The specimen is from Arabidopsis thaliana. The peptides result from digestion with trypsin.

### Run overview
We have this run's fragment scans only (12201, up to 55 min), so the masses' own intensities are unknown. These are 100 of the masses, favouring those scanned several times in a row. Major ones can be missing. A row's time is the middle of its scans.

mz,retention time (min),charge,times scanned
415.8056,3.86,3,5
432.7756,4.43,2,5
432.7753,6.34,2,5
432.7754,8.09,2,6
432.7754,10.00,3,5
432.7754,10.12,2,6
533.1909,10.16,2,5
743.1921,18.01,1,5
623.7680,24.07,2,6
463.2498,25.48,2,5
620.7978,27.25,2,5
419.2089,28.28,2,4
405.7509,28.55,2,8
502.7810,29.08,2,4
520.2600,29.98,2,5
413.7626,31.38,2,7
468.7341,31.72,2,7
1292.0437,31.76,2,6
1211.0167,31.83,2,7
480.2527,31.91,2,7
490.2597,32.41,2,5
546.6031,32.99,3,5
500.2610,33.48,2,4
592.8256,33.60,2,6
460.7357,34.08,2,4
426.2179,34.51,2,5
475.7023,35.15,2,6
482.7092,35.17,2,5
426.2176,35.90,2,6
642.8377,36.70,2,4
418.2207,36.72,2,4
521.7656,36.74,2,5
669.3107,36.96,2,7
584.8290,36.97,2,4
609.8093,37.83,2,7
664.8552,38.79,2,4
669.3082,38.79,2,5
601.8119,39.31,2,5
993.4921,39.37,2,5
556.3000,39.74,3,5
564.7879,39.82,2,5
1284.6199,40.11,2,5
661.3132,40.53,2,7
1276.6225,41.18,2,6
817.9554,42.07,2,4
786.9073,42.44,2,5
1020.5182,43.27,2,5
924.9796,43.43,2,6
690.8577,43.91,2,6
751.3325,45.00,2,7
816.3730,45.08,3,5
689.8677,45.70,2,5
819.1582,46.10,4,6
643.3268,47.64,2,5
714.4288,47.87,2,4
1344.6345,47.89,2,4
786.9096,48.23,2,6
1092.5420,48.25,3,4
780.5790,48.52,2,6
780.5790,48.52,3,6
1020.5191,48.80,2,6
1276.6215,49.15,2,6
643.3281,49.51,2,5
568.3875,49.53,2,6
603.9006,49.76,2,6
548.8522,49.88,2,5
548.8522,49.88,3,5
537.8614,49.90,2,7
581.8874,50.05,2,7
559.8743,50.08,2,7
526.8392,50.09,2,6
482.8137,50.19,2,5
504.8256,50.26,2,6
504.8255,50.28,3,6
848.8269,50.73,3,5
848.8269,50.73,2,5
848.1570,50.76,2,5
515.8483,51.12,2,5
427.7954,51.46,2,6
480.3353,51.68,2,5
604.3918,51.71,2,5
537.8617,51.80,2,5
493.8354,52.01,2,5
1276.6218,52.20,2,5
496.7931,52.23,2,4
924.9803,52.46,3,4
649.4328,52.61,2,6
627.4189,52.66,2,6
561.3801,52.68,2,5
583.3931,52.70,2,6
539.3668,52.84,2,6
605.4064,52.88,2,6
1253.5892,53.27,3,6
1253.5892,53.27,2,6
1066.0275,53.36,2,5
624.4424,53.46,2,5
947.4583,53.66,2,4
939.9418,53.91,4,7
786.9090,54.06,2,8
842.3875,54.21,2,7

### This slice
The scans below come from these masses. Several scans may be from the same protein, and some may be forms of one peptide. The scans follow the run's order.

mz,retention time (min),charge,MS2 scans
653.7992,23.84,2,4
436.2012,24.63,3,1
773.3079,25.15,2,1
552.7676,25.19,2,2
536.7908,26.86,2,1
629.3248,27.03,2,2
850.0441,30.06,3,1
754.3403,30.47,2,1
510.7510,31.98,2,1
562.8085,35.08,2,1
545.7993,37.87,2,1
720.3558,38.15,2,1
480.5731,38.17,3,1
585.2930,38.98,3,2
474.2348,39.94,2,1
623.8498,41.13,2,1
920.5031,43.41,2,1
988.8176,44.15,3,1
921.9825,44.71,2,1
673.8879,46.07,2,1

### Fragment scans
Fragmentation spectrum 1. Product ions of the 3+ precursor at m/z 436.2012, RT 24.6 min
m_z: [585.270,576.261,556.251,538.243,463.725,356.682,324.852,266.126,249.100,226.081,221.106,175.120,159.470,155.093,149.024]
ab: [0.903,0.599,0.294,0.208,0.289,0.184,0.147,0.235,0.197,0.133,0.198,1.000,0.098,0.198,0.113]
Fragment assignments: 175.12: y1; 556.25: y4; 356.68: y5^2; 463.73: y7^2; 585.27: y9^2; 266.13: b2; 538.24: y4-H2O; 576.26: y9-H2O^2; 249.10: b2-NH3
Peptide matches: {"HQDVDREHDR": "99%"}
Source protein: E3 ubiquitin ligase PQT3-like (At5g47430, B9DFV2)

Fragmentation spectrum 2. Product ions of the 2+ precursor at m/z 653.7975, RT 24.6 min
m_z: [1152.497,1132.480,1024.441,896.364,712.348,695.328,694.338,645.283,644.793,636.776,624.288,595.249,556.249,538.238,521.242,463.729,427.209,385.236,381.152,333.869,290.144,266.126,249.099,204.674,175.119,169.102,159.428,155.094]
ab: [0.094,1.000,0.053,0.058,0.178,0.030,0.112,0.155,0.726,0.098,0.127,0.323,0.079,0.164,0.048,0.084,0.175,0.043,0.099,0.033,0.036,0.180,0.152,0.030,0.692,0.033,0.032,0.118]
Same neutral mass as scan 1, in a different charge state and at about the same time. Recurring here: that scan's b2, y1, y4 and y7^2.
Fragment assignments: 175.12: y1; 290.14: y2; 427.21: y3; 556.25: y4; 712.35: y5; 463.73: y7^2; 521.24: y8^2; 266.13: b2; 381.15: b3; 595.25: b5; 1132.48: b9; 538.24: y4-H2O; 694.34: y5-H2O; 695.33: y5-NH3; 1024.44: y8-NH3; 1152.50: y9-NH3; 249.10: b2-NH3; 644.79: parent-H2O^2; 645.28: parent-NH3^2
Peptide matches: {"HQDVDREHDR": "99%"}
Source protein: E3 ubiquitin ligase PQT3-like (At5g47430, B9DFV2)

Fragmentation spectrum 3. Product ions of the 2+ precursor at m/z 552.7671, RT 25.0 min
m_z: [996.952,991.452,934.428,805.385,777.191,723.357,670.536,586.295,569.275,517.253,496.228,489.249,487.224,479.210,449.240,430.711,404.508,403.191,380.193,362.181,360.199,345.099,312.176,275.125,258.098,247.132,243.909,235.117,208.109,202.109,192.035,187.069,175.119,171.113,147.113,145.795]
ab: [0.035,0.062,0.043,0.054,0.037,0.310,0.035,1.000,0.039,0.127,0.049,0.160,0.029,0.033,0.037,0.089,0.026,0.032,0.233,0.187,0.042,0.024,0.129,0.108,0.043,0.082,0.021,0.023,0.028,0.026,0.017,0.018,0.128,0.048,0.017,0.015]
Fragment assignments: 175.12: y1; 312.18: y2; 449.24: y3; 805.39: y7; 403.19: y7^2; 934.43: y8; 991.45: y9; 496.23: y9^2; 171.11: b2; 487.22: y9-H2O^2
Peptide matches: {"LGEGNANHHR": "99%"}
Source protein: Uncharacterized protein At4g06598 (At4g06598, Q8W3M7)

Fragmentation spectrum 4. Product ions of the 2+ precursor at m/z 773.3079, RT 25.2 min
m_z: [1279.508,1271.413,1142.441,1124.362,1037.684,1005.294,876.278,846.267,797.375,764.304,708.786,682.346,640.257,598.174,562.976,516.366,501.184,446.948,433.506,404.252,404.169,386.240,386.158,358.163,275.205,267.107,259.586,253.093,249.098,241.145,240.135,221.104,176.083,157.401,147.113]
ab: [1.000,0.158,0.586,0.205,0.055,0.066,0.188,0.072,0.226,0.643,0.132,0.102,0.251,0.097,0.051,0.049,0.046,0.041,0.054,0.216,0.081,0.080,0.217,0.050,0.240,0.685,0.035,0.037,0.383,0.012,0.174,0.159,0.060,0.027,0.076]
Fragment assignments: 147.11: y1; 275.21: y2; 404.25: y3; 682.35: y5; 797.38: y6; 1142.44: y9; 1279.51: y10; 640.26: y10^2; 708.79: y11^2; 267.11: b2; 404.17: b3; 1271.41: b10; 386.24: y3-H2O; 249.10: b2-H2O; 386.16: b3-H2O; 501.18: b4-H2O; 846.27: b7-H2O; 1124.36: b9-H2O; 764.30: parent-H2O^2; 253.09: HD internal
Peptide matches: {"EHHDDDDYDEKK": "99%"}
Source protein: Uncharacterized protein (AXX17_At3g31880, A0A178VBF3)

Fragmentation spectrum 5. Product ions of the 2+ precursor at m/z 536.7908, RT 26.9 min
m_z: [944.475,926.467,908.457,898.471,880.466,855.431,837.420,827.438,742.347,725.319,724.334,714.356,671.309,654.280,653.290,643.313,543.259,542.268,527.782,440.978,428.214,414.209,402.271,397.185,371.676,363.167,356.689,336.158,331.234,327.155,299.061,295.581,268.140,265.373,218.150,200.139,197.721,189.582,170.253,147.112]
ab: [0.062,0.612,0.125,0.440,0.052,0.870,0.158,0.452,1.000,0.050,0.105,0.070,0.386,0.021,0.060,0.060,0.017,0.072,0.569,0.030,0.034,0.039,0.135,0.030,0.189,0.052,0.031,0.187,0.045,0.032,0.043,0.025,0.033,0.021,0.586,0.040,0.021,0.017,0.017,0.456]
Fragment assignments: 147.11: y1; 218.15: y2; 331.23: y3; 402.27: y4; 414.21: b3; 542.27: b4; 671.31: b5; 336.16: b5^2; 742.35: b6; 371.68: b6^2; 855.43: b7; 428.21: b7^2; 926.47: b8; 200.14: y2-H2O; 268.14: b2-NH3; 397.19: b3-NH3; 654.28: b5-NH3; 327.16: b5-H2O^2; 724.33: b6-H2O; 725.32: b6-NH3; 363.17: b6-NH3^2; 837.42: b7-H2O; 908.46: b8-H2O; 643.31: a5; 714.36: a6; 827.44: a7; 898.47: a8; 527.78: parent-H2O^2
Peptide matches: {"QREQEALAK": "99%"}
Source protein: CBF1-interacting co-repressor CIR N-terminal domain-containing protein (AN1_LOCUS10939, A0A654F1U4)

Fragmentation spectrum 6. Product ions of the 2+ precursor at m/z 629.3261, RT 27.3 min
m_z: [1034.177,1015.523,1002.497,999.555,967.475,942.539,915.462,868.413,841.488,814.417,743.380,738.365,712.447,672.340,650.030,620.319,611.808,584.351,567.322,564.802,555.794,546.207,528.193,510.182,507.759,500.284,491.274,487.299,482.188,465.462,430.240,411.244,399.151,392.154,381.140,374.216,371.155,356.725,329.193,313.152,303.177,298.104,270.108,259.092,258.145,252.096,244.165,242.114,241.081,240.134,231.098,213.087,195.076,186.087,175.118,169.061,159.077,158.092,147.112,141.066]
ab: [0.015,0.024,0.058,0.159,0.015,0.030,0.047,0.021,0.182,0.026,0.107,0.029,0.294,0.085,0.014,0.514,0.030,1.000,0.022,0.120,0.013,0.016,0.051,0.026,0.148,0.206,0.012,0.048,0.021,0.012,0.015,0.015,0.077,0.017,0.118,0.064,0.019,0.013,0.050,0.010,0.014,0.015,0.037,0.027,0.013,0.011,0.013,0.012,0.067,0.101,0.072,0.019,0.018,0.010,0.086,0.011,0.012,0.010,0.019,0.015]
Fragment assignments: 175.12: y1; 303.18: y2; 374.22: y3; 487.30: y4; 584.35: y5; 712.45: y6; 356.73: y6^2; 841.49: y7; 942.54: y8; 999.56: y9; 500.28: y9^2; 564.80: y10^2; 259.09: b2; 546.21: b5; 158.09: y1-NH3; 567.32: y5-NH3; 491.27: y9-H2O^2; 555.79: y10-H2O^2; 241.08: b2-H2O; 298.10: b3-H2O; 399.15: b4-H2O; 528.19: b5-H2O; 231.10: a2; 620.32: parent-H2O^2; 141.07: GT-H2O internal; 159.08: GT internal; 240.13: EK-H2O internal; 258.15: EK internal
Peptide matches: {"EEGTEKPIAQR": "99%"}
Source protein: K Homology domain-containing protein (AN1_LOCUS3396, A0A654EQR5)

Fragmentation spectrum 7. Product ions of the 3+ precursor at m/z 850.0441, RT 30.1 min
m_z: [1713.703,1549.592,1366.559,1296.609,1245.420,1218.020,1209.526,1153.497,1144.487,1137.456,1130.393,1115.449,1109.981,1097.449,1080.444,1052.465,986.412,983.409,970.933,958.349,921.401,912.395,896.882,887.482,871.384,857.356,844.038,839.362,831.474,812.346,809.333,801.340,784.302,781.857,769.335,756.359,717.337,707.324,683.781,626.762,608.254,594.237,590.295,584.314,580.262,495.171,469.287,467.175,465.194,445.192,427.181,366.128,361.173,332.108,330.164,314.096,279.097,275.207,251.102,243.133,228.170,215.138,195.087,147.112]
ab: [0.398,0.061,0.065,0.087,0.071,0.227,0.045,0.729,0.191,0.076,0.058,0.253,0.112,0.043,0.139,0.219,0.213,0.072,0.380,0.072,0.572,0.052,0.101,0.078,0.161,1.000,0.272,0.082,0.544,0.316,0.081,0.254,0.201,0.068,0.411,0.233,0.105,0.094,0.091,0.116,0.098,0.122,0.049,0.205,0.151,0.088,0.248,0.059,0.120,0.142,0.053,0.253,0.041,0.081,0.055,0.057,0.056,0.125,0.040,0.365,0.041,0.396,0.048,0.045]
Fragment assignments: 147.11: y1; 275.21: y2; 469.29: y4; 584.31: y5; 756.36: y7; 871.38: y8; 986.41: y9; 1115.45: y10; 626.76: y11^2; 1366.56: y13; 683.78: y13^2; 1713.70: y16; 857.36: y16^2; 921.40: y17^2; 970.93: y18^2; 1052.47: y19^2; 1109.98: y20^2; 1153.50: y21^2; 769.34: y21^3; 1218.02: y22^2; 812.35: y22^3; 243.13: b2; 330.16: b3; 445.19: b4; 608.25: b5; 707.32: b6; 1296.61: b12; 717.34: b13^2; 781.86: b14^2; 839.36: b15^2; 896.88: b16^2; 1137.46: b21^2; 1097.45: y10-H2O; 912.40: y17-H2O^2; 1144.49: y21-H2O^2; 427.18: b4-H2O; 215.14: a2; 580.26: a5; 844.04: parent-H2O^3; 195.09: GH internal; 228.17: VK internal; 251.10: SY internal; 279.10: DY internal; 314.10: ESD-H2O internal; 332.11: ESD internal; 366.13: SDY internal; 465.19: SDYV internal; 495.17: ESDY internal
Peptide matches: {"IESDYVKPSYGGHEDDGDDGHKK": "99%"}
Source protein: Uncharacterized protein (AXX17_At3g31880, A0A178VBF3)

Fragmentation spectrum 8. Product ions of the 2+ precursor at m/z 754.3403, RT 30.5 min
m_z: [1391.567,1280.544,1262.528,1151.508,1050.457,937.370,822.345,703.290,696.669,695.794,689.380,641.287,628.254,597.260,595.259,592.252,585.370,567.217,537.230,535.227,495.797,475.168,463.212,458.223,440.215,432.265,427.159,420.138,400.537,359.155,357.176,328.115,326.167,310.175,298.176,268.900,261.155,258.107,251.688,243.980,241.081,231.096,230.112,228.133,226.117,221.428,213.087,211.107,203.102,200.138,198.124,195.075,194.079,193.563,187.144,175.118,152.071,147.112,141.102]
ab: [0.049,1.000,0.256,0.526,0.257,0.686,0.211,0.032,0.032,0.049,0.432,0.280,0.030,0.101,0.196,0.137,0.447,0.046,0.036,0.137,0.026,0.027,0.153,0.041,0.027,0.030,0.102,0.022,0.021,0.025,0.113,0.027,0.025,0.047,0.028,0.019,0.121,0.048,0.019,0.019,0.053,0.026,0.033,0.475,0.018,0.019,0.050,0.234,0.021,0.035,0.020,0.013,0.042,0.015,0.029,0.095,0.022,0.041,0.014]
Fragment assignments: 147.11: y1; 261.16: y2; 463.21: y4; 592.25: y5; 822.35: y7; 937.37: y8; 1050.46: y9; 1151.51: y10; 1280.54: y11; 228.13: b2; 357.18: b3; 458.22: b4; 359.16: y3-NH3; 703.29: y6-H2O; 1262.53: y11-H2O; 1391.57: y12-NH3; 695.79: y12-H2O^2; 211.11: b2-NH3; 440.22: b4-H2O; 200.14: a2; 203.10: ET-CO internal; 213.09: ET-H2O internal; 230.11: QE-CO internal; 231.10: ET internal; 258.11: QE internal; 475.17: DTEE internal
Peptide matches: {"VQETIDTEESDNK": "99%"}
Source protein: K Homology domain-containing protein (AN1_LOCUS3396, A0A654EQR5)

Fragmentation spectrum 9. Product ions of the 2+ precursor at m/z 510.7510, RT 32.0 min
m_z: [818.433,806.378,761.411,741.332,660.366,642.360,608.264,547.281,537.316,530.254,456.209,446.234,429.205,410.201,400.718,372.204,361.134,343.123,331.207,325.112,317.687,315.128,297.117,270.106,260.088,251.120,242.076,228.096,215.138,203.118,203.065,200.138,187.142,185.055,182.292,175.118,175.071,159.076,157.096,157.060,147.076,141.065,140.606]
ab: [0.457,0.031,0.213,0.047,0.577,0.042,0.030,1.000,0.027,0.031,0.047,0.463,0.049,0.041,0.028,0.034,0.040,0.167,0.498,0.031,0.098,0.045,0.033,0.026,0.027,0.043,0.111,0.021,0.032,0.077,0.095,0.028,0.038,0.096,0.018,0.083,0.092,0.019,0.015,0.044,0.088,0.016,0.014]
Fragment assignments: 547.28: y5; 660.37: y6; 761.41: y7; 818.43: y8; 203.07: b2; 260.09: b3; 361.13: b4; 530.25: y5-NH3; 642.36: y6-H2O; 372.20: y7-H2O^2; 400.72: y8-H2O^2; 185.06: b2-H2O; 242.08: b3-H2O; 343.12: b4-H2O; 456.21: b5-H2O; 175.07: a2; 141.07: GT-H2O internal; 159.08: GT internal; 187.14: TI-CO internal; 215.14: TI internal
Peptide matches: {"SDGTIGERSV": "90%"}
Source protein: Protein PLASTID MOVEMENT IMPAIRED 1 (PMI1, Q9C8E6)

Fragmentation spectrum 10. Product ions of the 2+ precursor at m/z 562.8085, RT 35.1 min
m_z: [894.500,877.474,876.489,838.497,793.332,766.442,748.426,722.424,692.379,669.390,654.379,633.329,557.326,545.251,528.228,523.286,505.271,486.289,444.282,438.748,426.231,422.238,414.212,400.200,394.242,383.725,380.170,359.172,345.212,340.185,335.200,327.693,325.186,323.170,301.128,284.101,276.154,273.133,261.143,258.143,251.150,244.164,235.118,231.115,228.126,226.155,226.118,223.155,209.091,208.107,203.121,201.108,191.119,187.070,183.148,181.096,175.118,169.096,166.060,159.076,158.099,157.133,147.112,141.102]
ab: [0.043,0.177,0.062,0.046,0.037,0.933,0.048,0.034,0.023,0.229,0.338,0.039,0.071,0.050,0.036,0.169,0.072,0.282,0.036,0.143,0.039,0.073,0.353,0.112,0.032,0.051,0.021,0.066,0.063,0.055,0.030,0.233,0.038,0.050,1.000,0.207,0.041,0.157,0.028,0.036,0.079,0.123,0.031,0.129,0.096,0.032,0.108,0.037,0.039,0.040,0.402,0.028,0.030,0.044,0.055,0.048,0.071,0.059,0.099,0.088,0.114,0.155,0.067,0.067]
Fragment assignments: 147.11: y1; 244.16: y2; 345.21: y3; 444.28: y4; 669.39: y6; 335.20: y6^2; 766.44: y7; 383.73: y7^2; 894.50: y8; 231.12: b2; 359.17: b3; 226.16: y2-H2O; 748.43: y7-H2O; 876.49: y8-H2O; 877.47: y8-NH3; 438.75: y8-H2O^2; 203.12: a2; 323.17: QPP internal; 325.19: VQP internal; 422.24: VQPP internal; 426.23: PQVT internal; 523.29: PPQVT internal
Peptide matches: {"MVQPPQVTPK": "99%"}
Source protein: ESP1 (AXX17_At1g68120, A0A178W8Y4)

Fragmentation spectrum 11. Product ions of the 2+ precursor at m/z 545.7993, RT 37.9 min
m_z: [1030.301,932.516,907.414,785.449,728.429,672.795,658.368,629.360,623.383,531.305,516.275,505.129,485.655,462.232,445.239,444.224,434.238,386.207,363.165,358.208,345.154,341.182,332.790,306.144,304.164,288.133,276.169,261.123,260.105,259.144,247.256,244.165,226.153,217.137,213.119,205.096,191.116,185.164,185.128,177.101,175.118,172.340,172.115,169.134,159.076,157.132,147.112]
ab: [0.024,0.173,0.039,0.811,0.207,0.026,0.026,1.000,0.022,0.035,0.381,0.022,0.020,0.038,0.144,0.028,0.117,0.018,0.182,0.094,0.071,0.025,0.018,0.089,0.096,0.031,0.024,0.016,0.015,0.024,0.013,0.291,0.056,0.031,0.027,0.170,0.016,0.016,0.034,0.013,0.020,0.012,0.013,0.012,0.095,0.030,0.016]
Fragment assignments: 147.11: y1; 244.17: y2; 358.21: y3; 445.24: y4; 516.28: y5; 629.36: y6; 728.43: y7; 785.45: y8; 932.52: y9; 159.08: b2; 306.14: b3; 363.17: b4; 462.23: b5; 226.15: y2-H2O; 341.18: y3-NH3; 288.13: b3-H2O; 345.15: b4-H2O; 444.22: b5-H2O; 434.24: a5; 157.13: IA-CO internal; 177.10: FG-CO internal; 185.13: IA internal; 205.10: FG internal; 304.16: FGV internal
Peptide matches: {"SAFGVIASNPK": "99%"}
Source protein: Splicing factor 3B subunit 4 (Q8LAF1)

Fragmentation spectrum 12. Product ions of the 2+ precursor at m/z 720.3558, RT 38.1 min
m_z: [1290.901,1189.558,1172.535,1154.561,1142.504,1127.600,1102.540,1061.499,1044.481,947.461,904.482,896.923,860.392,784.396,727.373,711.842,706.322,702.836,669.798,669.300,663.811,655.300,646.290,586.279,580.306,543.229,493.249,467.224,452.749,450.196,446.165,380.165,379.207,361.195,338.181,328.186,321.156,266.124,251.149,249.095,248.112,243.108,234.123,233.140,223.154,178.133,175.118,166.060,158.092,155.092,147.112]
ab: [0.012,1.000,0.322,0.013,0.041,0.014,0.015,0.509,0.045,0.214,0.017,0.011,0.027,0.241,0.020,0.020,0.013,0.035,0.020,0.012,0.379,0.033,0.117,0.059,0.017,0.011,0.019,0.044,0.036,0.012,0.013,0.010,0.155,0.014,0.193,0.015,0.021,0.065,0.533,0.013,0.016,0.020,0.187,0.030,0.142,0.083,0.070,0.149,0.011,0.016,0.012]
Fragment assignments: 175.12: y1; 338.18: y2; 467.22: y3; 580.31: y4; 727.37: y5; 784.40: y6; 947.46: y7; 1061.50: y8; 1189.56: y9; 663.81: y10^2; 251.15: b2; 379.21: b3; 493.25: b4; 860.39: b7; 158.09: y1-NH3; 321.16: y2-NH3; 450.20: y3-NH3; 1044.48: y8-NH3; 1172.54: y9-NH3; 586.28: y9-H2O^2; 655.30: y10-NH3^2; 233.14: b2-H2O; 361.20: b3-H2O; 223.15: a2; 711.84: parent-NH3^2; 243.11: QN internal; 266.12: HQ internal; 380.17: HQN internal; 543.23: HQNY internal
Peptide matches: {"LHQNYGFIEYR": "99%"}
Source protein: Splicing factor 3B subunit 4 (Q8LAF1)

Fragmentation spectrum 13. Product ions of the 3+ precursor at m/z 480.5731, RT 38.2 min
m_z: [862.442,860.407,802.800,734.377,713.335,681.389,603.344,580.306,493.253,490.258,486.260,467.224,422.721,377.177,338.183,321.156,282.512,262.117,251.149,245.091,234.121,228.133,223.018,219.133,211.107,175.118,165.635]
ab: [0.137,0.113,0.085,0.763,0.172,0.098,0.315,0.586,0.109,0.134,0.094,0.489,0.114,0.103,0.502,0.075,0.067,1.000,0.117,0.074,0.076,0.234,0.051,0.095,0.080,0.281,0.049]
The same neutral mass as scan 12, in a different charge state and at about the same time. Shared peaks include scan 12's b2, b4, b7, y1, y2, y3 and y4.
Fragment assignments: 175.12: y1; 338.18: y2; 467.22: y3; 580.31: y4; 251.15: b2; 493.25: b4; 713.34: b6; 860.41: b7; 321.16: y2-NH3
Peptide matches: {"LHQNYGFIEYR": "99%"}
Source protein: Splicing factor 3B subunit 4 (Q8LAF1)

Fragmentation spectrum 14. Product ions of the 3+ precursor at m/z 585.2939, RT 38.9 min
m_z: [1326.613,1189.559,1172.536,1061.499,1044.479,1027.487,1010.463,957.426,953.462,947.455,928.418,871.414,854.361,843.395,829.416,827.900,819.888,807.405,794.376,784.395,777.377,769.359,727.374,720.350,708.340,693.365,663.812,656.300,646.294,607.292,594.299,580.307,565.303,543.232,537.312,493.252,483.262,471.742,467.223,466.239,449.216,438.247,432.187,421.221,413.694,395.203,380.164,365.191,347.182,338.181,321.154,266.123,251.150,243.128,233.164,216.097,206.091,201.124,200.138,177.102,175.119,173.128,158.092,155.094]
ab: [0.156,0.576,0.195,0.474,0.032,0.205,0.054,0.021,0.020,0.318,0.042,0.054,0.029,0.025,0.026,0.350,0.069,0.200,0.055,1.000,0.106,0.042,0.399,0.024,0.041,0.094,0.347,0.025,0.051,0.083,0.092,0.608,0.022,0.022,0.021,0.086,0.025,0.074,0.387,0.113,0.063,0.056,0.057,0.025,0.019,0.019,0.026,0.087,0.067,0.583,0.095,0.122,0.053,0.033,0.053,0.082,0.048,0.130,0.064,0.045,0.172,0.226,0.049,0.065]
Against scan 13, the neutral mass is about 314.16 Da heavier. The peaks in common include that scan's y1, y2, y3 and y4. Moved by the same mass: that scan's b2 to 565.30 (b5 here), b4 to 807.41 (b7 here), b6 to 1027.49 (b9 here).
Fragment assignments: 175.12: y1; 338.18: y2; 467.22: y3; 580.31: y4; 727.37: y5; 784.40: y6; 947.46: y7; 1061.50: y8; 1189.56: y9; 1326.61: y10; 663.81: y10^2; 720.35: y11^2; 777.38: y12^2; 827.90: y13^2; 201.12: b2; 565.30: b5; 693.37: b6; 347.18: b6^2; 807.41: b7; 1027.49: b9; 158.09: y1-NH3; 321.15: y2-NH3; 449.22: y3-H2O; 1044.48: y8-NH3; 1172.54: y9-NH3; 395.20: b7-H2O^2; 1010.46: b9-NH3; 173.13: a2; 537.31: a5; 216.10: TN internal; 251.15: LH internal; 266.12: HQ internal; 365.19: NLH internal; 380.16: HQN internal; 466.24: TNLH internal; 493.25: NLHQ internal; 543.23: HQNY internal
Peptide matches: {"VTNLHQNYGFIEYR": "99%"}
Source protein: Splicing factor 3B subunit 4 (Q8LAF1)

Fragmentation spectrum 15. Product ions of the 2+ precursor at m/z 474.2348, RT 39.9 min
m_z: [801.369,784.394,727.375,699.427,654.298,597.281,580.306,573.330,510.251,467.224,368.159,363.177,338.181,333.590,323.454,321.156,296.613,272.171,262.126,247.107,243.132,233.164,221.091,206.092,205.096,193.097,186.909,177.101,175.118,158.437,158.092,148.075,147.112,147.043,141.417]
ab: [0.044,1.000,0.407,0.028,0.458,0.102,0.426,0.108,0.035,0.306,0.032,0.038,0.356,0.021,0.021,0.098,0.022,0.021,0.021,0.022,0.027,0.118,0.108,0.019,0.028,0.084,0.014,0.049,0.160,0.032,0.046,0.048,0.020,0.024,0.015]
Against scan 12, the neutral mass is about 492.24 Da lighter. Recurring here: scan 12's y1, y2, y3, y4, y5 and y6. Moved by the same mass: that scan's b7 to 368.16 (b3 here).
Fragment assignments: 175.12: y1; 338.18: y2; 467.22: y3; 580.31: y4; 727.38: y5; 784.39: y6; 221.09: b2; 368.16: b3; 158.09: y1-NH3; 321.16: y2-NH3; 193.10: a2; 177.10: GF-CO internal; 205.10: GF internal; 243.13: IE internal
Peptide matches: {"YGFIEYR": "99%"}
Source protein: Splicing factor 3B subunit 4 (Q8LAF1)

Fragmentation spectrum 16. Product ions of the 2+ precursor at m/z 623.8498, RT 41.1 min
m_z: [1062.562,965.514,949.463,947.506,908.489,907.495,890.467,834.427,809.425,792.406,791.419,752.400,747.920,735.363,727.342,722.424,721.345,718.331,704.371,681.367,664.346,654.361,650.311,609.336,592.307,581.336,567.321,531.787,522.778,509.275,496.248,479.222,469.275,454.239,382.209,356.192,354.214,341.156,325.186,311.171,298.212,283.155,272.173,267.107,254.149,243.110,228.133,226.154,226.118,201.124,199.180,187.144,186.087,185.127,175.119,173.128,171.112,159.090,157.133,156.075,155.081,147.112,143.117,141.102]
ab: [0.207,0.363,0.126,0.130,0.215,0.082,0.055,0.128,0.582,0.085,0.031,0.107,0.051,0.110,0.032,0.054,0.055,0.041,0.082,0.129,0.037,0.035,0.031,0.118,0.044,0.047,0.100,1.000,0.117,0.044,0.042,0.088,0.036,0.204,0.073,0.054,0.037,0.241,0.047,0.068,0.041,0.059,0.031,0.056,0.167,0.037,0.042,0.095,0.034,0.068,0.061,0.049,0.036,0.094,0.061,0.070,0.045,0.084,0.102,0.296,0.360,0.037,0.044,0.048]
Fragment assignments: 156.08: y1; 341.16: y3; 454.24: y4; 567.32: y5; 681.37: y6; 752.40: y7; 809.43: y8; 908.49: y9; 965.51: y10; 1062.56: y11; 531.79: y11^2; 185.13: b2; 267.11: y2-NH3; 664.35: y6-NH3; 792.41: y8-NH3; 157.13: a2; 143.12: LG-CO internal; 155.08: PG internal; 171.11: LG internal; 186.09: AN internal; 226.12: APG internal; 228.13: NL internal; 254.15: PGV internal; 311.17: PGVG internal; 325.19: APGV internal; 356.19: GANL internal; 382.21: PGVGA internal; 496.25: PGVGAN internal
Peptide matches: {"IAPGVGANLLGQH": "99%"}
Source protein: Splicing factor 3B subunit 4 (Q8LAF1)

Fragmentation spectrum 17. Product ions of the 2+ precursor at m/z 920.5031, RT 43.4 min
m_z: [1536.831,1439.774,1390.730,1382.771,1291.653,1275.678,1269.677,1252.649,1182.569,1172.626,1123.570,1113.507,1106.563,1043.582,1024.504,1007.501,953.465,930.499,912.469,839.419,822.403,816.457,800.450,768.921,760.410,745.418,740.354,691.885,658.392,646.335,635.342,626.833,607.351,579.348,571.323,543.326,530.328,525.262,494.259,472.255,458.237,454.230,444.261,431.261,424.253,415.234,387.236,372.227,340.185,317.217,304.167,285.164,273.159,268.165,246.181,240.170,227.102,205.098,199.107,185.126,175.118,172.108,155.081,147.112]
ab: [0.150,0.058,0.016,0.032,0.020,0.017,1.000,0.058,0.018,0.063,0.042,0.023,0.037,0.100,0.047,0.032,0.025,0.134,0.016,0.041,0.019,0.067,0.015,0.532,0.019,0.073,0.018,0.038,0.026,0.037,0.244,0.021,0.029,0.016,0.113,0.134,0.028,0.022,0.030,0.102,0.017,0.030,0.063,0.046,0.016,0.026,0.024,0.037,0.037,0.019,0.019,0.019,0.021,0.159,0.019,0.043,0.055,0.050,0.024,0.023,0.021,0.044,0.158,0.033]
Fragment assignments: 147.11: y1; 246.18: y2; 317.22: y3; 431.26: y4; 530.33: y5; 658.39: y6; 745.42: y7; 816.46: y8; 930.50: y9; 1043.58: y10; 1172.63: y11; 1269.68: y12; 635.34: y12^2; 1382.77: y13; 691.89: y13^2; 1439.77: y14; 1536.83: y15; 768.92: y15^2; 205.10: b2; 304.17: b3; 458.24: b5; 571.32: b6; 1252.65: y12-NH3; 626.83: y12-NH3^2; 760.41: y15-NH3^2; 543.33: a6; 155.08: PG internal; 199.11: PE-CO internal; 227.10: PE internal; 268.17: PGL internal; 340.19: LPE internal; 454.23: PELN internal; 494.26: PGLPE internal; 525.26: PELNA internal
Peptide matches: {"FGVPGLPELNASQVNAVK": "99%"}
Source protein: Regulator of nonsense transcripts 1 homolog (UPF1, Q9FJR0)

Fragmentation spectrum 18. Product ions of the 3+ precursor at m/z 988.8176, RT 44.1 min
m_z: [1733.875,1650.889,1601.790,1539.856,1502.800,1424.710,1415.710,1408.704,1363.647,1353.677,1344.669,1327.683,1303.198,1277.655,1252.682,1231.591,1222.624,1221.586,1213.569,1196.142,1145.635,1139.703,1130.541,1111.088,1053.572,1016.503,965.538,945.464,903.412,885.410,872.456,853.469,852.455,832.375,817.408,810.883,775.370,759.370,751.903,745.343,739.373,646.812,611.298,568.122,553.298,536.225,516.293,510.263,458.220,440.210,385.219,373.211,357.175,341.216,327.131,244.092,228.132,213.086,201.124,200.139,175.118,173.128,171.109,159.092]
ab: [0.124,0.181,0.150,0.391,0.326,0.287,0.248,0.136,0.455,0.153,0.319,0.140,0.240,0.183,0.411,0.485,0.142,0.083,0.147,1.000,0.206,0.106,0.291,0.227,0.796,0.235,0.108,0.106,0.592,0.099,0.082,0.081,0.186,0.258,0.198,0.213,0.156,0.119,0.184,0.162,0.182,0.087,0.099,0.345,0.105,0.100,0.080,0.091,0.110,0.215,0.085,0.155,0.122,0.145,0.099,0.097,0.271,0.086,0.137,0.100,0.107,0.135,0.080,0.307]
Fragment assignments: 385.22: y3; 745.34: y7; 832.38: y8; 903.41: y9; 1016.50: y10; 1130.54: y11; 1231.59: y12; 1344.67: y13; 1415.71: y14; 1601.79: y15; 536.23: b4; 817.41: b7; 945.46: b8; 1221.59: b10; 611.30: b10^2; 646.81: b11^2; 1363.65: b12; 775.37: b13^2; 810.88: b14^2; 1733.88: b15; 885.41: y9-H2O; 1213.57: y12-H2O; 159.09: Imm-W
Peptide matches: {"KEDYPAIQFEAAWALTNIASGTSDHTK": "99%"}
Source protein: Importin subunit alpha-1 (IMPA1, Q96321)

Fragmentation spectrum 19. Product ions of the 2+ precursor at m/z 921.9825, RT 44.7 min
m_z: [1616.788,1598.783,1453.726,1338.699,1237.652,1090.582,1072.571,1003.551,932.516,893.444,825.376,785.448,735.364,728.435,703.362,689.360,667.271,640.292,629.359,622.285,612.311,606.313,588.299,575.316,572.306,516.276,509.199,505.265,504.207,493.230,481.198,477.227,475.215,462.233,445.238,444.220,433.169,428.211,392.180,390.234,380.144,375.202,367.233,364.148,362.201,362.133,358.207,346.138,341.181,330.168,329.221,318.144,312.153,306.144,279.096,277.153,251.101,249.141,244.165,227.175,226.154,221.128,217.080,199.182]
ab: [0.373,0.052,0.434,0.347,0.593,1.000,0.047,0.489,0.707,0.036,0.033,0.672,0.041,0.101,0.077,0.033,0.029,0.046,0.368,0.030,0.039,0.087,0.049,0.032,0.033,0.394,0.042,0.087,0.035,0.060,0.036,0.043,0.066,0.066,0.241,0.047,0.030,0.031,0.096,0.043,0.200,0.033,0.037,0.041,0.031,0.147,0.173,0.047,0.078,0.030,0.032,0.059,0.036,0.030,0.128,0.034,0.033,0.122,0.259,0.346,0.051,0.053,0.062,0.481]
Compared with scan 11, this peptide measures about 752.37 Da heavier. Recurring here: scan 11's y2, y3, y4, y5, y6, y8 and y9.
Fragment assignments: 244.17: y2; 358.21: y3; 445.24: y4; 516.28: y5; 629.36: y6; 785.45: y8; 932.52: y9; 1003.55: y10; 1090.58: y11; 1237.65: y12; 1338.70: y13; 1453.73: y14; 1616.79: y15; 227.18: b2; 390.23: b3; 505.27: b4; 606.31: b5; 226.15: y2-H2O; 341.18: y3-NH3; 428.21: y4-NH3; 1072.57: y11-H2O; 1598.78: y15-H2O; 588.30: b5-H2O; 735.36: b6-H2O; 893.44: b8-H2O; 199.18: a2; 217.08: DT internal; 251.10: YD-CO internal; 277.15: LY internal; 279.10: YD internal; 306.14: FSA internal; 346.14: DTF-H2O internal; 362.13: YDT-H2O internal; 364.15: DTF internal; 375.20: AFGV internal; 380.14: YDT internal; 392.18: LYD internal; 493.23: LYDT internal
Peptide matches: {"LLYDTFSAFGVIASNPK": "99%"}
Source protein: Splicing factor 3B subunit 4 (Q8LAF1)

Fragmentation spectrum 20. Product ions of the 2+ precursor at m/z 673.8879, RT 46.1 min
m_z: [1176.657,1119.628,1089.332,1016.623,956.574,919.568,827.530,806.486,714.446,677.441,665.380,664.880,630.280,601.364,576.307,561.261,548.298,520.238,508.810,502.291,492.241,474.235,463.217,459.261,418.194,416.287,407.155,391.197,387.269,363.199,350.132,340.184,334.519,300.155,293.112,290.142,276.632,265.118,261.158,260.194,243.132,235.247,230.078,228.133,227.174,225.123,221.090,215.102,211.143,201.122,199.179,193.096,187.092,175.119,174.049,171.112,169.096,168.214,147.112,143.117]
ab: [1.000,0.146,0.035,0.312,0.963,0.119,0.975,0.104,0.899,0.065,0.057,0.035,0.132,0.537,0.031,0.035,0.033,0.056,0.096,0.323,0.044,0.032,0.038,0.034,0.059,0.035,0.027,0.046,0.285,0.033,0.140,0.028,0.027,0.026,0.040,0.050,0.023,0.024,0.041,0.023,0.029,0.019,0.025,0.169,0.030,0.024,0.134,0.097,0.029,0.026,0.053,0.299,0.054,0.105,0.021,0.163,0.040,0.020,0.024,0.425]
Fragment assignments: 175.12: y1; 387.27: y3; 502.29: y4; 601.36: y5; 714.45: y6; 827.53: y7; 956.57: y8; 1119.63: y9; 1176.66: y10; 171.11: b2; 228.13: b3; 391.20: b4; 520.24: b5; 143.12: a2; 363.20: a4; 492.24: a5; 664.88: parent-H2O^2; 193.10: GY-CO internal; 199.18: LL-CO internal; 215.10: VD internal; 221.09: GY internal; 225.12: EL-H2O internal; 227.17: LL internal; 243.13: EL internal; 265.12: YE-CO internal; 293.11: YE internal; 350.13: GYE internal; 463.22: IGYE internal; 665.38: parent-H2O^2 isotope
Peptide matches: {"GIGYELLVDVLR": "99%"}
Source protein: Polynucleotide 5'-hydroxyl-kinase NOL9 (At5g11010, Q8VYP6)

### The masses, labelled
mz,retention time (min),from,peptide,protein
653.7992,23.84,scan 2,HQDVDREHDR,At5g47430
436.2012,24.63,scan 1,HQDVDREHDR,At5g47430
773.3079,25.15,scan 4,EHHDDDDYDEKK,Uncharacterized protein (A0A178VBF3)
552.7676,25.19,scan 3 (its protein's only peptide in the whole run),LGEGNANHHR,At4g06598 (rests on one peptide)
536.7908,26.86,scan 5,QREQEALAK,CBF1-interacting co-repressor CIR N-terminal domain-containing protein (A0A654F1U4)
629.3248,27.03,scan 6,EEGTEKPIAQR,K Homology domain-containing protein (A0A654EQR5)
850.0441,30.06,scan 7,IESDYVKPSYGGHEDDGDDGHKK,Uncharacterized protein (A0A178VBF3)
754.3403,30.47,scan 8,VQETIDTEESDNK,K Homology domain-containing protein (A0A654EQR5)
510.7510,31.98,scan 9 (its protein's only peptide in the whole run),SDGTIGERSV,PMI1 (rests on one peptide)
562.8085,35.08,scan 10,MVQPPQVTPK,ESP1 (A0A178W8Y4)
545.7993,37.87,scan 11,SAFGVIASNPK,Splicing factor 3B subunit 4 (Q8LAF1)
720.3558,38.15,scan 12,LHQNYGFIEYR,Splicing factor 3B subunit 4 (Q8LAF1)
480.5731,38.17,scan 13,LHQNYGFIEYR,Splicing factor 3B subunit 4 (Q8LAF1)
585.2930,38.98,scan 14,VTNLHQNYGFIEYR,Splicing factor 3B subunit 4 (Q8LAF1)
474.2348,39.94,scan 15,YGFIEYR,Splicing factor 3B subunit 4 (Q8LAF1)
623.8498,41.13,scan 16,IAPGVGANLLGQH,Splicing factor 3B subunit 4 (Q8LAF1)
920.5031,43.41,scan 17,FGVPGLPELNASQVNAVK,UPF1
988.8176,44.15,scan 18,KEDYPAIQFEAAWALTNIASGTSDHTK,IMPA1
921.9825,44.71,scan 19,LLYDTFSAFGVIASNPK,Splicing factor 3B subunit 4 (Q8LAF1)
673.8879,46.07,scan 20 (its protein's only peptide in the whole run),GIGYELLVDVLR,At5g11010 (rests on one peptide)

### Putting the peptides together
- Scans 4 and 7: 2 peptides of Uncharacterized protein (AXX17_At3g31880, A0A178VBF3). These scans cover residues 126-148 and 195-206 of its 312 residues.
- Scans 6 and 8: 2 peptides of K Homology domain-containing protein (AN1_LOCUS3396, A0A654EQR5). These scans cover residues 83-93 and 106-118 of its 763 residues.
- Scans 11, 12, 13, 14, 15, 16 and 19: 6 peptides of Splicing factor 3B subunit 4 (Q8LAF1). These scans cover residues 5-17, 61-74 and 127-143 of its 363 residues.